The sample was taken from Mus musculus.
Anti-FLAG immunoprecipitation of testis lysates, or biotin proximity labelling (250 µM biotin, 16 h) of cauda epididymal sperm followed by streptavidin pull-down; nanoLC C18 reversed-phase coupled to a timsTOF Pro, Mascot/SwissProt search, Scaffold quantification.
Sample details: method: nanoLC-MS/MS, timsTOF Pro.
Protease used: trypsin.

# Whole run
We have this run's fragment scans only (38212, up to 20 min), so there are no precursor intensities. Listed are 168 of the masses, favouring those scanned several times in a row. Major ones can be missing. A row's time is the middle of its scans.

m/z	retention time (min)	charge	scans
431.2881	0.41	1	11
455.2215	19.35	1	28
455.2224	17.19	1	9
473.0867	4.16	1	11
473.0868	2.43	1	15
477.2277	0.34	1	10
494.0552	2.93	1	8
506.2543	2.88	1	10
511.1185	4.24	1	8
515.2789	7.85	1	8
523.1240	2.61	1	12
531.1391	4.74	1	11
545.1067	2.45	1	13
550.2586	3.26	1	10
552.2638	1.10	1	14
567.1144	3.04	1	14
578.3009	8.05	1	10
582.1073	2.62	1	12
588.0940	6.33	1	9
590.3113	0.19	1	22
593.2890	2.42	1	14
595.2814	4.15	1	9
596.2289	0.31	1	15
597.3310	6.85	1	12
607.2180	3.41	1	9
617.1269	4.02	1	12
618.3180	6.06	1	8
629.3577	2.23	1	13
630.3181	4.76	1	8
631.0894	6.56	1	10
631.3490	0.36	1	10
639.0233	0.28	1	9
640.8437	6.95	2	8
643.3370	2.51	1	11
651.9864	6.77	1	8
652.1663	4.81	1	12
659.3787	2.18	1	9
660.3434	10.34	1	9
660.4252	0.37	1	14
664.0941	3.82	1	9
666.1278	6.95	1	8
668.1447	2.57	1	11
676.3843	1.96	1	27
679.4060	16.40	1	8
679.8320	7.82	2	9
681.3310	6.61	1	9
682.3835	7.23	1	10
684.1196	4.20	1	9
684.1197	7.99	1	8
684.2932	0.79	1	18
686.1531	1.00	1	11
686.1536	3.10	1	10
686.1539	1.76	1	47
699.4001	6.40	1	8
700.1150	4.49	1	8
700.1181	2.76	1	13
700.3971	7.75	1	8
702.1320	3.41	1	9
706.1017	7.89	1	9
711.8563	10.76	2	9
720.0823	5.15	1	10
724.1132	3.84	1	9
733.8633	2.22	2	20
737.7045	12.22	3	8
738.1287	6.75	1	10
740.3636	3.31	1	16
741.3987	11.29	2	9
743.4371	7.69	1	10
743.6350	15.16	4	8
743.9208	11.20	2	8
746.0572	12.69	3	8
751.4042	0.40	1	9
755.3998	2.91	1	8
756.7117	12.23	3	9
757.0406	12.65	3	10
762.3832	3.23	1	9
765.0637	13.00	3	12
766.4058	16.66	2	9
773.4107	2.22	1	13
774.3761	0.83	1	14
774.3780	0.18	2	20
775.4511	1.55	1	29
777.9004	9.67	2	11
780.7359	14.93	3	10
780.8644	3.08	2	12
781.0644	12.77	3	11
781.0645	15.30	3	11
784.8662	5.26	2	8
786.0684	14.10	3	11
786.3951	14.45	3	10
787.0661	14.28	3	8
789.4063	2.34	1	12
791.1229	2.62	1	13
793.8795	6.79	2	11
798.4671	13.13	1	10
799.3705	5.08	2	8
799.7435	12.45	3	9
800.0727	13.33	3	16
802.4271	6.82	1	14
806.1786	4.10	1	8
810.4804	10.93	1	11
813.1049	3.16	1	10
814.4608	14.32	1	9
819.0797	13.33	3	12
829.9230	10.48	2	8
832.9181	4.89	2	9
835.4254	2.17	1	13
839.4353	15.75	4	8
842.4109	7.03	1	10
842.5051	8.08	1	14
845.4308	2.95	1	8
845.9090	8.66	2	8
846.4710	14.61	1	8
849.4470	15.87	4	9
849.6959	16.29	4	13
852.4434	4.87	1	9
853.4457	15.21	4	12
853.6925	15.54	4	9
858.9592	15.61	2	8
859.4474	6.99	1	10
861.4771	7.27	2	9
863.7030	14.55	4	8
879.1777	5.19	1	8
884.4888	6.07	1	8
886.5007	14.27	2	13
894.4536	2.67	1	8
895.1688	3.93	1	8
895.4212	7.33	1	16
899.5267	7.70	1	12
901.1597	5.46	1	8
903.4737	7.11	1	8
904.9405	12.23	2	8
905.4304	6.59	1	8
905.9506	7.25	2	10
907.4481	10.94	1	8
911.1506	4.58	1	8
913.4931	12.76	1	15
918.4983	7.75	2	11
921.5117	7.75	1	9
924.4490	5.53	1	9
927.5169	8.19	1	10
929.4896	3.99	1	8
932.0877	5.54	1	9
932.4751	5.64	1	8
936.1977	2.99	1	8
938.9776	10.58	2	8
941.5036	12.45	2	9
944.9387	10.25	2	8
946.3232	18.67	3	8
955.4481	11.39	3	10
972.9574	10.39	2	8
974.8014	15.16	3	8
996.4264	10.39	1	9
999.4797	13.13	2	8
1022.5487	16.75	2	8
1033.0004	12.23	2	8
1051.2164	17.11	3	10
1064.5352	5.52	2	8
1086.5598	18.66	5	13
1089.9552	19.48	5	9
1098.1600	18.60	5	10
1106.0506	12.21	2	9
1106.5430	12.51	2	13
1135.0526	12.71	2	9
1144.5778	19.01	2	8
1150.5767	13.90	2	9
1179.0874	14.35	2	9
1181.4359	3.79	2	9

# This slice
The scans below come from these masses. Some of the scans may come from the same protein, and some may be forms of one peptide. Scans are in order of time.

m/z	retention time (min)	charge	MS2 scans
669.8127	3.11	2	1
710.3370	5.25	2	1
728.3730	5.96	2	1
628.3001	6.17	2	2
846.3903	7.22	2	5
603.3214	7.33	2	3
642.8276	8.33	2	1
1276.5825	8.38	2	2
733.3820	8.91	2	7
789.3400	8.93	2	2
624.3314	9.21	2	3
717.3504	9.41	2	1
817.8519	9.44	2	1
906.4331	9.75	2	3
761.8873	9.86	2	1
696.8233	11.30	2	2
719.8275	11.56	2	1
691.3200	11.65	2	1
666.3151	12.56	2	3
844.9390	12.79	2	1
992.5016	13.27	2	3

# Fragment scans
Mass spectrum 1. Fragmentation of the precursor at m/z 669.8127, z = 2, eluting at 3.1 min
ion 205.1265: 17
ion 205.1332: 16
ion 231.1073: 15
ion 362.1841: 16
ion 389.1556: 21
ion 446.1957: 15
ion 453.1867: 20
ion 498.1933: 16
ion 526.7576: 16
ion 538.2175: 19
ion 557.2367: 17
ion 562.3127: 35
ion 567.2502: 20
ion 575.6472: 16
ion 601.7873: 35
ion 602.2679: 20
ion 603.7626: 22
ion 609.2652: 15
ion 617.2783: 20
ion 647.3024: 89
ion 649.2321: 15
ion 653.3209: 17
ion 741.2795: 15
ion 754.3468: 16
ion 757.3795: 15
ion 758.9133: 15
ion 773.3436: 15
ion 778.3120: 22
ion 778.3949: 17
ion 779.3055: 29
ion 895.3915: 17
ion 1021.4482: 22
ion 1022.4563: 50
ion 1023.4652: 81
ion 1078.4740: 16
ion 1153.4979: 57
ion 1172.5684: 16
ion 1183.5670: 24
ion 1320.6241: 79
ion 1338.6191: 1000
Ions assigned:
m/z 562.31: y6
m/z 778.39: y8
m/z 1022.46: y10
m/z 1153.50: y11
m/z 389.16: b6++
m/z 538.22: b10-H2O++
m/z 1338.62: parent
Suggested sequence: (cam)-KMDETDASSAVK (35%) / other (65%)

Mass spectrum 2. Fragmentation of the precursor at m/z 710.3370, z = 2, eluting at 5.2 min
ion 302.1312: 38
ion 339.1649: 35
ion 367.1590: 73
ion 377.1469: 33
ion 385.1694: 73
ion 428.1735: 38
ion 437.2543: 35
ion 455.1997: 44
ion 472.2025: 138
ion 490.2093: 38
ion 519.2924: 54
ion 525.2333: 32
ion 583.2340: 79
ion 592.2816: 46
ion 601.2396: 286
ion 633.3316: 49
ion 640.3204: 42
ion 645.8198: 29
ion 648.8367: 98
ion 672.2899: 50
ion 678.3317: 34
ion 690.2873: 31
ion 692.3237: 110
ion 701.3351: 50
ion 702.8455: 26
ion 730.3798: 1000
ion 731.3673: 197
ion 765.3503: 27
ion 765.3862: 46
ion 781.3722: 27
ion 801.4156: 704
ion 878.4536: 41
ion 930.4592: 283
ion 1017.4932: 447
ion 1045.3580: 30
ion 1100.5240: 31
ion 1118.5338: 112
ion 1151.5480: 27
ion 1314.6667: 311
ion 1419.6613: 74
Ions assigned:
m/z 519.29: y5
m/z 633.33: y6
m/z 730.38: y7
m/z 801.42: y8
m/z 930.46: y9
m/z 1017.49: y10
m/z 1118.53: y11
m/z 645.82: y13++
m/z 302.13: b3
m/z 490.21: b5
m/z 690.29: b7
m/z 1100.52: y11-H2O
m/z 385.17: b4-H2O
m/z 472.20: b5-H2O
m/z 601.24: b6-H2O
m/z 672.29: b7-H2O
m/z 701.34: parent-H2O++
m/z 1419.66: parent
Suggested sequence: (ac)-SATTSEAPNSAVSR (99%)

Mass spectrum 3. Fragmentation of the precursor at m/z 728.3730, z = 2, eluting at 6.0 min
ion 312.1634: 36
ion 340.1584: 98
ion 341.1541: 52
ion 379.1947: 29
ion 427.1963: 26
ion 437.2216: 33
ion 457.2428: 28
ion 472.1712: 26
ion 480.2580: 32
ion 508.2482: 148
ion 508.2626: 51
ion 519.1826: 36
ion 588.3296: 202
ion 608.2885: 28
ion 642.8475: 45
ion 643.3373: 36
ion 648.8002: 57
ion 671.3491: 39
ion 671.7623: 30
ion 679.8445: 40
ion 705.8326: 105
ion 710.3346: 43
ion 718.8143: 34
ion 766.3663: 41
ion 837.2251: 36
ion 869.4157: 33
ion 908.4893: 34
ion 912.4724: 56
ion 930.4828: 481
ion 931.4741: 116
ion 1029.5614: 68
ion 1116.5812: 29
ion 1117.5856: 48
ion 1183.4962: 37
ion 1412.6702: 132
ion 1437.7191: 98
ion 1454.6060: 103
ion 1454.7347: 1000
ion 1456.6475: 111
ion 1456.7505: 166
Ions assigned:
m/z 588.33: y6
m/z 930.48: y10
m/z 1029.56: y11
m/z 1116.58: y12
m/z 642.85: y14++
m/z 671.35: y15++
m/z 340.16: b4
m/z 427.20: b5
m/z 710.33: b8
m/z 912.47: y10-H2O
m/z 508.25: b6-H2O
m/z 312.16: a4
Suggested sequence: (cam)-GGPASVPSASPGTSVK (40%) / other (60%)

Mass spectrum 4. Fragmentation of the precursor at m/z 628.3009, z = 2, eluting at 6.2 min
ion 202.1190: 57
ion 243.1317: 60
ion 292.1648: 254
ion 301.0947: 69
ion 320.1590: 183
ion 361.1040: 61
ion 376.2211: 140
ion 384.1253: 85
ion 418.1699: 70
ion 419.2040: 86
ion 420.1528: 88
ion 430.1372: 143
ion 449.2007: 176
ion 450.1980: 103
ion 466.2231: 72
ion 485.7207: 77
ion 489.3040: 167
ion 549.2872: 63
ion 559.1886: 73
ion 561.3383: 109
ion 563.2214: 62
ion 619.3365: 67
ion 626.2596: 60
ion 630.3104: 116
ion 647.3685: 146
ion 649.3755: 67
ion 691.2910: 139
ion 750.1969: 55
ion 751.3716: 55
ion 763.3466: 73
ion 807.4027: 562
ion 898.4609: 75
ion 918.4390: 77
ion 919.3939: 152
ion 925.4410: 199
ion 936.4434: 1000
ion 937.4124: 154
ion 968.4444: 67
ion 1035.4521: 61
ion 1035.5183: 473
Ions assigned:
m/z 376.22: y3
m/z 489.30: y4
m/z 647.37: y6
m/z 807.40: y7
m/z 936.44: y8
m/z 1035.52: y9
m/z 320.16: b2
m/z 449.20: b3
m/z 918.44: y8-H2O
m/z 292.16: a2
Suggested sequence: (cam)-YVEC(cam)SALTQK (85%) / other (15%)

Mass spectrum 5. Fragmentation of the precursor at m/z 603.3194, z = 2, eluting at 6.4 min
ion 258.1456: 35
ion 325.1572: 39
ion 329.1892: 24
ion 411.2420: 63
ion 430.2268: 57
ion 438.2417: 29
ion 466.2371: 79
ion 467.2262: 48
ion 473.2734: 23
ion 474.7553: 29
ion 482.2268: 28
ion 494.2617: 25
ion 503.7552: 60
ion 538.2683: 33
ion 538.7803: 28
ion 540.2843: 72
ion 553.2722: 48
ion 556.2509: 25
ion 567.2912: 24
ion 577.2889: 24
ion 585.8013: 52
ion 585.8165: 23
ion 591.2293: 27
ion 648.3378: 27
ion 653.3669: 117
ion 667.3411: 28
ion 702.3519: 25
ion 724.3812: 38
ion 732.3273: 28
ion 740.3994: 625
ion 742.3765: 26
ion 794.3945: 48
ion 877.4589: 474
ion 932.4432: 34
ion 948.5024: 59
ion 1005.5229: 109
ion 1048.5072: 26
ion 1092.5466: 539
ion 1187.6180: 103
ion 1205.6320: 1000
Ions assigned:
m/z 411.24: y3
m/z 540.28: y4
m/z 653.37: y5
m/z 740.40: y6
m/z 877.46: y7
m/z 948.50: y8
m/z 474.76: y8++
m/z 1005.52: y9
m/z 1092.55: y10
m/z 258.15: b3
m/z 466.24: b5
m/z 553.27: b6
m/z 932.44: b9
m/z 430.23: y7-H2O++
m/z 494.26: y9-H2O++
m/z 538.27: y10-NH3++
m/z 648.34: b7-H2O
m/z 438.24: a5
m/z 1205.63: parent
Suggested sequence: ISGAHSLEHVR (99%)

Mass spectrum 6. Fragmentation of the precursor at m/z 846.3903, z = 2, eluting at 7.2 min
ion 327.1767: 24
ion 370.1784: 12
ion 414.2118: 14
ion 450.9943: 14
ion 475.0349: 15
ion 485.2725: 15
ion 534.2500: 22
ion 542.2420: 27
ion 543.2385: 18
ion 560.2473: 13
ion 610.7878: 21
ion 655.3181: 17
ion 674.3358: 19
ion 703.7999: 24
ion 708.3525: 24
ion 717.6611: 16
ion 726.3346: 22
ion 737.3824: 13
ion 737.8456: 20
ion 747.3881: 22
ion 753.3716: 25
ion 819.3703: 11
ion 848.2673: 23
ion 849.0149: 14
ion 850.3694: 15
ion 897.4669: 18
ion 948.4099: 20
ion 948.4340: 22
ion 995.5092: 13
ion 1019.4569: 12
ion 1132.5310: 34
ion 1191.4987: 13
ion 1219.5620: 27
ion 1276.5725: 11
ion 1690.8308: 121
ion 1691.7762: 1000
Ions assigned:
m/z 819.37: y7
m/z 948.41: y8
m/z 1019.46: y9
m/z 1132.53: y10
m/z 1219.56: y11
m/z 560.25: b5
m/z 1276.57: b11
m/z 542.24: b5-H2O
m/z 655.32: b6-H2O
m/z 1691.78: parent
Suggested sequence: (cam)-AC(cam)ALSIAESC(cam)RPGDK (35%) / other (65%)

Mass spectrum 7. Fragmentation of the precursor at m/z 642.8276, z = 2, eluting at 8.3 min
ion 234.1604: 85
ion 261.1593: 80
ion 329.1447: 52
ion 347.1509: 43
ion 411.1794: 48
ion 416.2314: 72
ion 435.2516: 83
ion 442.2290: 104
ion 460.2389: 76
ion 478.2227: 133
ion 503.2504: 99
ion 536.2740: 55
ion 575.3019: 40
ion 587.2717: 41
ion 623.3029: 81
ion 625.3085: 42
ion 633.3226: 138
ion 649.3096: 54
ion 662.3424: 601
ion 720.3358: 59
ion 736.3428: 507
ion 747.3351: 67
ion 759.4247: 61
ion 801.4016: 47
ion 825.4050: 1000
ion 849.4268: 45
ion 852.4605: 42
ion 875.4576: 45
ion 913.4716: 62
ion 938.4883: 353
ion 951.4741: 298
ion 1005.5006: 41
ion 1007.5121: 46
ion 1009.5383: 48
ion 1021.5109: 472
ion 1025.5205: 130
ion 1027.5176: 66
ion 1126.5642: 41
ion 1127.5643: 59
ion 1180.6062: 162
Ions assigned:
m/z 478.22: y4
m/z 662.34: y6
m/z 825.41: y7
m/z 938.49: y8
m/z 1025.52: y9
m/z 1126.56: y10
m/z 347.15: b4
m/z 460.24: b5
m/z 623.30: b6
m/z 1007.51: y9-H2O
m/z 329.14: b4-H2O
m/z 442.23: b5-H2O
Suggested sequence: SATSIYAISSER (99%)
Another precursor seems to contribute: FLATISDSATQK/2 at m/z 641.33, with b2 261.16, y6 649.31, y7 736.34, y8 849.43, y10 1021.51

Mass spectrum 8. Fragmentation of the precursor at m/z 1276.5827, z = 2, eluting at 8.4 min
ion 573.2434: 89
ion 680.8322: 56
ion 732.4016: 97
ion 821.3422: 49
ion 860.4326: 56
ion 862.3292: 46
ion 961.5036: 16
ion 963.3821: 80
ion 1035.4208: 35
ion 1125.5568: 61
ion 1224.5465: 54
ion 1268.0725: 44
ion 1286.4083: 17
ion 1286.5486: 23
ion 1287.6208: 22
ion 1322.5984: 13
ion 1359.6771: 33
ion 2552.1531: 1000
Ions assigned:
m/z 732.40: y6
m/z 961.50: y8
m/z 1359.68: y12
m/z 573.24: b5
m/z 862.33: b8
m/z 963.38: b9
m/z 1268.07: parent-NH3++
m/z 2552.15: parent
Suggested sequence: DQELSSDSTTEPETATQLTSQQR (90%)

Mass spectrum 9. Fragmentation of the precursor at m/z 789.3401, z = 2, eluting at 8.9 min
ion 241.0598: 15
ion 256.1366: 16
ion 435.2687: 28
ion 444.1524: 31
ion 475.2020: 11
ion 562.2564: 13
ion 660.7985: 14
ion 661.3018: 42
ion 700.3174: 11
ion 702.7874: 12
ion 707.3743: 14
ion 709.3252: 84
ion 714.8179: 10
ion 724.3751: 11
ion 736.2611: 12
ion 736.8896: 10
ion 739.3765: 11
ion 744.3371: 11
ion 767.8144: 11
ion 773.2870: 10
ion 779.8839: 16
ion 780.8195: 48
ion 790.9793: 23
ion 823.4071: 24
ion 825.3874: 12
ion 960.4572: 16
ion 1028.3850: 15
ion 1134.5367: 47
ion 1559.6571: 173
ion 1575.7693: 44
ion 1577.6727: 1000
Ions assigned:
m/z 435.27: y3
m/z 823.41: y6
m/z 960.46: y7
m/z 1134.54: y9
m/z 660.80: y11++
m/z 709.33: y12++
m/z 444.15: b4
m/z 1028.39: b9
m/z 700.32: y12-H2O++
m/z 780.82: parent-NH3++
m/z 1577.67: parent
Suggested sequence: C(cam)PGESSHIC(cam)DFIR (99%)

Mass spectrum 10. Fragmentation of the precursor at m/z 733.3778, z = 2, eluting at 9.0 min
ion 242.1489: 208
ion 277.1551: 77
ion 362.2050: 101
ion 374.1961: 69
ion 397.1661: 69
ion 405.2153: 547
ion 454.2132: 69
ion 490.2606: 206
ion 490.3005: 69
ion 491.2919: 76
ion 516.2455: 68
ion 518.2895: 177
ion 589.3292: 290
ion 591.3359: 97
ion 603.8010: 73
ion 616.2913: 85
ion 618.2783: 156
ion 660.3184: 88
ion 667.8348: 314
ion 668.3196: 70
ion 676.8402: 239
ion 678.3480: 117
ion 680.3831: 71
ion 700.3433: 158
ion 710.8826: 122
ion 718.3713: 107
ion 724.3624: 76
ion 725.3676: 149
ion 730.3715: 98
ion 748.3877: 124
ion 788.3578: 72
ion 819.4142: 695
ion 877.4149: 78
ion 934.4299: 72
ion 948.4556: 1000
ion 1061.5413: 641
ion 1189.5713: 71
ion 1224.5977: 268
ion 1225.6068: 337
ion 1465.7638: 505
Ions assigned:
m/z 362.21: y4
m/z 490.26: y5
m/z 589.33: y6
m/z 718.37: y7
m/z 819.41: y8
m/z 948.46: y9
m/z 1061.54: y10
m/z 1224.60: y11
m/z 676.84: y12++
m/z 242.15: b2
m/z 405.22: b3
m/z 518.29: b4
m/z 748.39: b6
m/z 877.41: b7
m/z 603.80: y11-H2O++
m/z 667.83: y12-H2O++
m/z 668.32: y12-NH3++
m/z 730.37: b6-H2O
m/z 490.30: a4
m/z 724.36: parent-H2O++
m/z 277.16: YL internal
m/z 1225.61: y11 isotope
Suggested sequence: LQYLETEVQSAGK (99%)

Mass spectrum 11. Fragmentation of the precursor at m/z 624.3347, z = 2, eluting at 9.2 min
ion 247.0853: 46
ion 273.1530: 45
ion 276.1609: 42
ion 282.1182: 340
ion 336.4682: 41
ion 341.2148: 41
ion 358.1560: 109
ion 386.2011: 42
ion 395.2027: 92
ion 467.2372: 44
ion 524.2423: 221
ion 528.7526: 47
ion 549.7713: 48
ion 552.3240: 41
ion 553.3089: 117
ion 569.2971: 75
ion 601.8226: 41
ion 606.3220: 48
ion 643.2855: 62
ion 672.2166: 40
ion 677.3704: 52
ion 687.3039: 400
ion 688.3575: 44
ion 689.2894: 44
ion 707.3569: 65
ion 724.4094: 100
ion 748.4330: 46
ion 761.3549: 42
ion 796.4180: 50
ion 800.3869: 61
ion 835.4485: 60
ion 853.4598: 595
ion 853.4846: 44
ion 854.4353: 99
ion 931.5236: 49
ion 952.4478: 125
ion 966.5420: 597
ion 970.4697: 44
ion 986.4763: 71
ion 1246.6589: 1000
Ions assigned:
m/z 853.46: y7
m/z 966.54: y8
m/z 282.12: b2
m/z 395.20: b3
m/z 524.24: b4
m/z 687.30: b5
m/z 800.39: b6
m/z 835.45: y7-H2O
Suggested sequence: (cam)-SHLEYLSTLK (55%) / SH(cam)LEYLSTLK (15%) / other (30%)

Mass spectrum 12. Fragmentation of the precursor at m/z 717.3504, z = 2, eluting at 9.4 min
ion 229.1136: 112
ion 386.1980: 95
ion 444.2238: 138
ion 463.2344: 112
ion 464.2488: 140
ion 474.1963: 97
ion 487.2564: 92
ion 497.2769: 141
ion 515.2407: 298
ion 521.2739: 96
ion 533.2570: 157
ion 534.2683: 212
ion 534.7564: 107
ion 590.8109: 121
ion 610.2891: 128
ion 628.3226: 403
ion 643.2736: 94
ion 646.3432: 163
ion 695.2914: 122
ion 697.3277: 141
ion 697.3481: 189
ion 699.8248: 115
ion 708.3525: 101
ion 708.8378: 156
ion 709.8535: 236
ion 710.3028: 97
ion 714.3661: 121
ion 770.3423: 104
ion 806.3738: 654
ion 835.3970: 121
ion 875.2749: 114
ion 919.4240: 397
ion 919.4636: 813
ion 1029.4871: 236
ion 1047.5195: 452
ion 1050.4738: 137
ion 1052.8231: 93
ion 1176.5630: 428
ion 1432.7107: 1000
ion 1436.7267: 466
Ions assigned:
m/z 533.26: y5
m/z 646.34: y6
m/z 806.37: y7
m/z 919.46: y8
m/z 1047.52: y9
m/z 1176.56: y10
m/z 515.24: b5
m/z 628.32: b6
m/z 444.22: y4-H2O
m/z 1029.49: y9-H2O
m/z 770.34: b7-H2O
m/z 708.35: parent-H2O++
m/z 708.84: parent-NH3++
m/z 229.11: VE internal
m/z 474.20: C(cam)LAE internal
Suggested sequence: SAVEQLC(cam)LAESAR (90%)

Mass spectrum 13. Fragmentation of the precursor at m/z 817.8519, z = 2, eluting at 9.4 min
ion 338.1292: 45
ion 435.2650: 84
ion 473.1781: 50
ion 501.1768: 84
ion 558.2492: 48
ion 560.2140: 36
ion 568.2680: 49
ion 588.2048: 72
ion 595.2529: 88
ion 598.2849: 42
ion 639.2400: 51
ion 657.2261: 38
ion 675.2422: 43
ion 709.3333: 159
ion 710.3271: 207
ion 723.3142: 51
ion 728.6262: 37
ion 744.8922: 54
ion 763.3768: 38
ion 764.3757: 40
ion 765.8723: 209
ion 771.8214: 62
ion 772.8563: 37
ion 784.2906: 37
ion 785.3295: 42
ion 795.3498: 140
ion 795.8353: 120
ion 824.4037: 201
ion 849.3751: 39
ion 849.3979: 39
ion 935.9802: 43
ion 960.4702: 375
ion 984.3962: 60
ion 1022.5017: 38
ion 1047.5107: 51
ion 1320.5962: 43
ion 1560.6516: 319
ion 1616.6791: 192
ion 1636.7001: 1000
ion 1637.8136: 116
Relative to scan 9, the neutral mass is about 57.02 Da heavier. Shared peaks include scan 9's y3, y7 and y12++. Shifted by that mass: that scan's b4 to 501.18.
Ions assigned:
m/z 435.27: y3
m/z 710.33: y5
m/z 960.47: y7
m/z 1047.51: y8
m/z 1320.60: y11
m/z 709.33: y12++
m/z 501.18: b4
m/z 588.20: b5
m/z 675.24: b6
m/z 657.23: b6-H2O
m/z 473.18: a4
m/z 560.21: a5
Suggested sequence: (cam)-C(cam)PGESSHIC(cam)DFIR (90%)

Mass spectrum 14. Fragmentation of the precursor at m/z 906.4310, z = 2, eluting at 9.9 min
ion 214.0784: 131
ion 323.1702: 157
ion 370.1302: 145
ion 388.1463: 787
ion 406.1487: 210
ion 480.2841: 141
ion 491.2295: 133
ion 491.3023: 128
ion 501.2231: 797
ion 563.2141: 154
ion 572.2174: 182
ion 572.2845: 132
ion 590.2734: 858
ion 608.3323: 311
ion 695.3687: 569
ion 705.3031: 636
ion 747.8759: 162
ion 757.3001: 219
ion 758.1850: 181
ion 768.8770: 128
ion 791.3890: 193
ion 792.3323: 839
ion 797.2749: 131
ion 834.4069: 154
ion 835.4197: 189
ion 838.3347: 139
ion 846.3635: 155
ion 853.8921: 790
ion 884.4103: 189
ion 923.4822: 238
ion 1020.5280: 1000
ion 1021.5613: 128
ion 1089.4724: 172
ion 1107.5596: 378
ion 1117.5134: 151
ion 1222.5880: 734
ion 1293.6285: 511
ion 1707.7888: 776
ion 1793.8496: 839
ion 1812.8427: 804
Ions assigned: none
Suggested sequence: unidentified

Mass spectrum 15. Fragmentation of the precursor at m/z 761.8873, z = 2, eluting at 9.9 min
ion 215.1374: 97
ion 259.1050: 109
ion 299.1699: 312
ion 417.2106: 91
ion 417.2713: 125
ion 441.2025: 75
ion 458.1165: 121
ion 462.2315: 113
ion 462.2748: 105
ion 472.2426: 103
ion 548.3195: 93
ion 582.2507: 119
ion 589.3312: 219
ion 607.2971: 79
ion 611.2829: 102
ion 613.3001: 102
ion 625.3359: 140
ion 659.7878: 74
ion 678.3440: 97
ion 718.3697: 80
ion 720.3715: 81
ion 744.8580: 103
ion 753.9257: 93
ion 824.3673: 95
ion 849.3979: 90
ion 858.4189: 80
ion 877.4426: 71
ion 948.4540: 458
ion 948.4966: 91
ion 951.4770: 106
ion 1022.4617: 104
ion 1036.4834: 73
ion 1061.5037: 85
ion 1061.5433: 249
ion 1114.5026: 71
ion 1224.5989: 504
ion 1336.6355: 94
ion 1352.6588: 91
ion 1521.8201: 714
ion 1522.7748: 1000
Against scan 10, the neutral mass is about 57.02 Da heavier. Shared peaks include that scan's y6, y7, y9, y10 and y11. Moved by the same mass: that scan's b2 to 299.17, b3 to 462.23.
Ions assigned:
m/z 589.33: y6
m/z 718.37: y7
m/z 948.45: y9
m/z 1061.54: y10
m/z 1224.60: y11
m/z 1352.66: y12
m/z 299.17: b2
m/z 462.23: b3
m/z 472.24: y5-H2O
m/z 1522.77: parent
Suggested sequence: (cam)-LQYLETEVQSAGK (80%) / other (20%)

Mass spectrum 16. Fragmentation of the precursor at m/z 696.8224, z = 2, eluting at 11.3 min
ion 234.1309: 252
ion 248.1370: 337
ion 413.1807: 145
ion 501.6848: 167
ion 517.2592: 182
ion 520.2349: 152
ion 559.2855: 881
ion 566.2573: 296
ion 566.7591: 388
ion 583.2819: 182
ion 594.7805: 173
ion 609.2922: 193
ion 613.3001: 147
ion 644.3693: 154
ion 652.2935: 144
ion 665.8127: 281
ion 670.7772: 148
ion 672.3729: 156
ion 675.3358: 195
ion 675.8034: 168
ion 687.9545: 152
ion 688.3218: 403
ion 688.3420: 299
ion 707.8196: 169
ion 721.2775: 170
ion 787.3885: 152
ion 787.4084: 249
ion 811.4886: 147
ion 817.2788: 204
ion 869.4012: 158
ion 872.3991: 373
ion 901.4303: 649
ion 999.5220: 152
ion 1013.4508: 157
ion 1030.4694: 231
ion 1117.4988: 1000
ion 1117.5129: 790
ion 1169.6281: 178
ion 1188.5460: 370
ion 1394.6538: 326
Ions assigned:
m/z 559.29: y4
m/z 672.37: y5
m/z 787.41: y6
m/z 901.43: y7
m/z 1030.47: y8
m/z 1117.51: y9
m/z 1188.55: y10
m/z 594.78: y10++
m/z 721.28: b6
m/z 1013.45: y8-NH3
m/z 248.14: a2
m/z 688.32: parent-NH3++
m/z 413.18: PEW internal
Suggested sequence: (cam)-FASENDLPEWK (85%) / other (15%)

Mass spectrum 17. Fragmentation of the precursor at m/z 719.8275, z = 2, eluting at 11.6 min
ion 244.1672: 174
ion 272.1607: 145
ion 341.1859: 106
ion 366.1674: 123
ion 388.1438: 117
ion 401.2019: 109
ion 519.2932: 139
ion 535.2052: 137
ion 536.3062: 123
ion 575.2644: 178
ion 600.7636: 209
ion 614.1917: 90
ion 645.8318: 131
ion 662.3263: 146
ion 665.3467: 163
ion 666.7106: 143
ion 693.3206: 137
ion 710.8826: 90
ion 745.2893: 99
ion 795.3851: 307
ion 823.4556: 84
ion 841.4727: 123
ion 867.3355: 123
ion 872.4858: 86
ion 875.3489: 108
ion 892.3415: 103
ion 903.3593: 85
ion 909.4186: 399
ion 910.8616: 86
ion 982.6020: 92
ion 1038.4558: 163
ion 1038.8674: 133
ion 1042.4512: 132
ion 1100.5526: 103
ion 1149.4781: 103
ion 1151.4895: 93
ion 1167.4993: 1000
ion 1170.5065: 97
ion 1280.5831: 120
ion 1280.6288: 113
Ions assigned:
m/z 536.31: y4
m/z 665.35: y5
m/z 909.42: y7
m/z 1038.46: y8
m/z 1167.50: y9
m/z 1280.58: y10
m/z 272.16: b2
m/z 401.20: b3
m/z 903.36: b7
m/z 1149.48: y9-H2O
m/z 244.17: a2
Suggested sequence: (cam)-TLEEDEEELFK (75%) / other (25%)

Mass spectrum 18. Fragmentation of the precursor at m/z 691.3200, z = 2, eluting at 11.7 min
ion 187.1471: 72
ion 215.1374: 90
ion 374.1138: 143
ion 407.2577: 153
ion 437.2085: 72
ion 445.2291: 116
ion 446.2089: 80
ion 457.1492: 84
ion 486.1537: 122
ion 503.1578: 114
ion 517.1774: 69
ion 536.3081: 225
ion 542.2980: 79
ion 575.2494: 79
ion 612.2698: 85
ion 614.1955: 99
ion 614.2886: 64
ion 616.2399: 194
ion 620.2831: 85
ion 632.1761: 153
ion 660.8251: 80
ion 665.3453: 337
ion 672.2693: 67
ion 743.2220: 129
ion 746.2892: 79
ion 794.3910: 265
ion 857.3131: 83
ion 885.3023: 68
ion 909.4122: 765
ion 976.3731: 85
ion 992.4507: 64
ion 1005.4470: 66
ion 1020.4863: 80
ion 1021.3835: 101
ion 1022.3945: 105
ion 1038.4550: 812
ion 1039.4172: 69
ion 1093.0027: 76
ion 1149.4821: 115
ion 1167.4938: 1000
Ions assigned:
m/z 407.26: y3
m/z 536.31: y4
m/z 665.35: y5
m/z 794.39: y6
m/z 909.41: y7
m/z 1038.46: y8
m/z 1167.49: y9
m/z 215.14: b2
m/z 446.21: y7-H2O++
m/z 1149.48: y9-H2O
m/z 575.25: y9-H2O++
m/z 374.11: EED internal
m/z 503.16: EEDE internal
Suggested sequence: TLEEDEEELFK (99%)

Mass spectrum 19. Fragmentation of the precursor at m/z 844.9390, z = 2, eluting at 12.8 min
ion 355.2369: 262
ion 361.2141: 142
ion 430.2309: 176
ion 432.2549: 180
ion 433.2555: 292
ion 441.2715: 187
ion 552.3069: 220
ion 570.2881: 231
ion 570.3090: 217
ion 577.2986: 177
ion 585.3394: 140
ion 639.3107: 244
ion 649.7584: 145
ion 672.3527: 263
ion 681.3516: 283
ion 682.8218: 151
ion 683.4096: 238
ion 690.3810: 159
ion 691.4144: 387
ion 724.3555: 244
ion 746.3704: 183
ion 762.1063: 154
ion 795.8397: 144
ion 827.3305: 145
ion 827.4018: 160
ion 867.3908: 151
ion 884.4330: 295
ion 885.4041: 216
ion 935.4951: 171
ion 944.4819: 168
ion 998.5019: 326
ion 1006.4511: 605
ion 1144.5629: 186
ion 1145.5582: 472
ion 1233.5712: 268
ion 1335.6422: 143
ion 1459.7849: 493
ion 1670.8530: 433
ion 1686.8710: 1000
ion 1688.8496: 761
Ions assigned:
m/z 361.21: y3
m/z 432.25: y4
m/z 1006.45: y9
m/z 1233.57: y11
m/z 724.36: y13++
m/z 355.24: b3
m/z 570.31: b5
m/z 683.41: b6
m/z 552.31: b5-H2O
m/z 1688.85: parent
Suggested sequence: (cam)-ALITNIC(cam)DGELASVR (40%) / other (60%)

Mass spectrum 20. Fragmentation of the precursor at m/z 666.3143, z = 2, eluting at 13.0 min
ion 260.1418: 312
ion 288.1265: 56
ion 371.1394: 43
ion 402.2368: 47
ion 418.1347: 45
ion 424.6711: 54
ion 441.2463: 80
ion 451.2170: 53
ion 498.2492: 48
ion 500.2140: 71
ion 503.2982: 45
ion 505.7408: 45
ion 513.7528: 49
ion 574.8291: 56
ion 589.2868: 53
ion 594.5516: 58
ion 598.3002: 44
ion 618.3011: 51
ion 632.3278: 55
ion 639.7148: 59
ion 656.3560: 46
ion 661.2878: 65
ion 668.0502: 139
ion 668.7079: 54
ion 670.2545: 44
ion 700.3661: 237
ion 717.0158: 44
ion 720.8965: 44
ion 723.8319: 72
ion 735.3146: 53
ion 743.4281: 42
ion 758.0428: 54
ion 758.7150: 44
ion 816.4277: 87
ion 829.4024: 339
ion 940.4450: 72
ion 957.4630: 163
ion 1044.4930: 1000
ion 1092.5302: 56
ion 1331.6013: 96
Ions assigned:
m/z 441.25: y3
m/z 700.37: y6
m/z 829.40: y7
m/z 957.46: y8
m/z 1044.49: y9
Suggested sequence: TWSQEATSFFK (99%)

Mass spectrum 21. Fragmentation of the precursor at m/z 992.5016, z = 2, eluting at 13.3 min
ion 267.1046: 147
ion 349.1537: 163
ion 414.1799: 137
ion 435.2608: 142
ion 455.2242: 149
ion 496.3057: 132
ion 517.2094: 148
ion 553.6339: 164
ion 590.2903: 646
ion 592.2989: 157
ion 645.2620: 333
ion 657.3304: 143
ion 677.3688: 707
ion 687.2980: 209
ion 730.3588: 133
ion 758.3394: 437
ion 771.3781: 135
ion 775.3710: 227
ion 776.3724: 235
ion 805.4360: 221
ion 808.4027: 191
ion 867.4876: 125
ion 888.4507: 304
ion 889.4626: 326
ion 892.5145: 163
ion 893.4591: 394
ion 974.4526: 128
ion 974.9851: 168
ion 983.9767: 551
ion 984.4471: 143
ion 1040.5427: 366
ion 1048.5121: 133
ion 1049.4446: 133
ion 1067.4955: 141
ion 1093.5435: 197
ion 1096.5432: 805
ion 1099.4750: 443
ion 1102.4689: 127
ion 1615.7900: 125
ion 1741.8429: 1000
Ions assigned:
m/z 677.37: y6
m/z 805.44: y7
m/z 1096.54: y10
m/z 590.29: b5
m/z 775.37: b7
m/z 888.45: b8
m/z 687.30: b6-NH3
m/z 758.34: b7-NH3
m/z 983.98: parent-NH3++
Suggested sequence: LQQGYNAIGFSQGGQFLR (90%)

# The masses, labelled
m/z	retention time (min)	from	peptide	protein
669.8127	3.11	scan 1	(cam)-KMDETDASSAVK (only a guess)	Tardbp, if the peptide is right
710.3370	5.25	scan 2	(ac)-SATTSEAPNSAVSR	Dazl
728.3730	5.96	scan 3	(cam)-GGPASVPSASPGTSVK (only a guess)	Dync1li2, if the peptide is right
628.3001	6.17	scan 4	(cam)-YVEC(cam)SALTQK	Cdc42 (or a close relative)
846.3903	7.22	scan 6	(cam)-AC(cam)ALSIAESC(cam)RPGDK (only a guess)	Sdha, if the peptide is right
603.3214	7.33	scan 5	ISGAHSLEHVR	Tdrd6
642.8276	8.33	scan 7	SATSIYAISSER	Efcab5
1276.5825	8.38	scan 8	DQELSSDSTTEPETATQLTSQQR	Efcab5
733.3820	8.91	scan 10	LQYLETEVQSAGK	Tdrd6
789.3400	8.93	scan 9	C(cam)PGESSHIC(cam)DFIR	Ppt1
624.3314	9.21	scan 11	(cam)-SHLEYLSTLK (uncertain)	Slc3a2, if the peptide is right
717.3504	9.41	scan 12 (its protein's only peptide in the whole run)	SAVEQLC(cam)LAESAR	Plekha5 (rests on one peptide)
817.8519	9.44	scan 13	(cam)-C(cam)PGESSHIC(cam)DFIR	Ppt1
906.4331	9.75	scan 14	unassigned	-
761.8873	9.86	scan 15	(cam)-LQYLETEVQSAGK (uncertain)	Tdrd6, if the peptide is right
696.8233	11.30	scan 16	(cam)-FASENDLPEWK	Ranbp1
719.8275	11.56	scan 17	(cam)-TLEEDEEELFK (uncertain)	Ranbp1, if the peptide is right
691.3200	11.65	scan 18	TLEEDEEELFK	Ranbp1
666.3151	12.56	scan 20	TWSQEATSFFK	Tdrd6
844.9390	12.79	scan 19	(cam)-ALITNIC(cam)DGELASVR (only a guess)	Tdrd6, if the peptide is right
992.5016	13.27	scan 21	LQQGYNAIGFSQGGQFLR	Ppt1

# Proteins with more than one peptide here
- Scans 5, 10 and 20: 3 peptides of Tudor domain-containing protein 6 (Tdrd6, P61407). These scans cover residues 617-627, 842-852 and 1547-1559 of its 2134 residues. Scans 15 and 19 may belong here too.
- Scans 7 and 8: 2 peptides of EF-hand calcium-binding domain-containing protein 5 (Efcab5, A0JP43). These scans cover residues 264-286 and 1389-1400 of its 1406 residues.
- Scans 9, 13 and 21: 2 peptides of Palmitoyl-protein thioesterase 1 (Ppt1, O88531). These scans cover residues 105-122 and 152-164 of its 306 residues.
- Scans 16 and 18: 2 peptides of Ran-specific GTPase-activating protein (Ranbp1, P34022). These scans cover residues 40-50 and 58-68 of its 203 residues. Scan 17 may belong here too.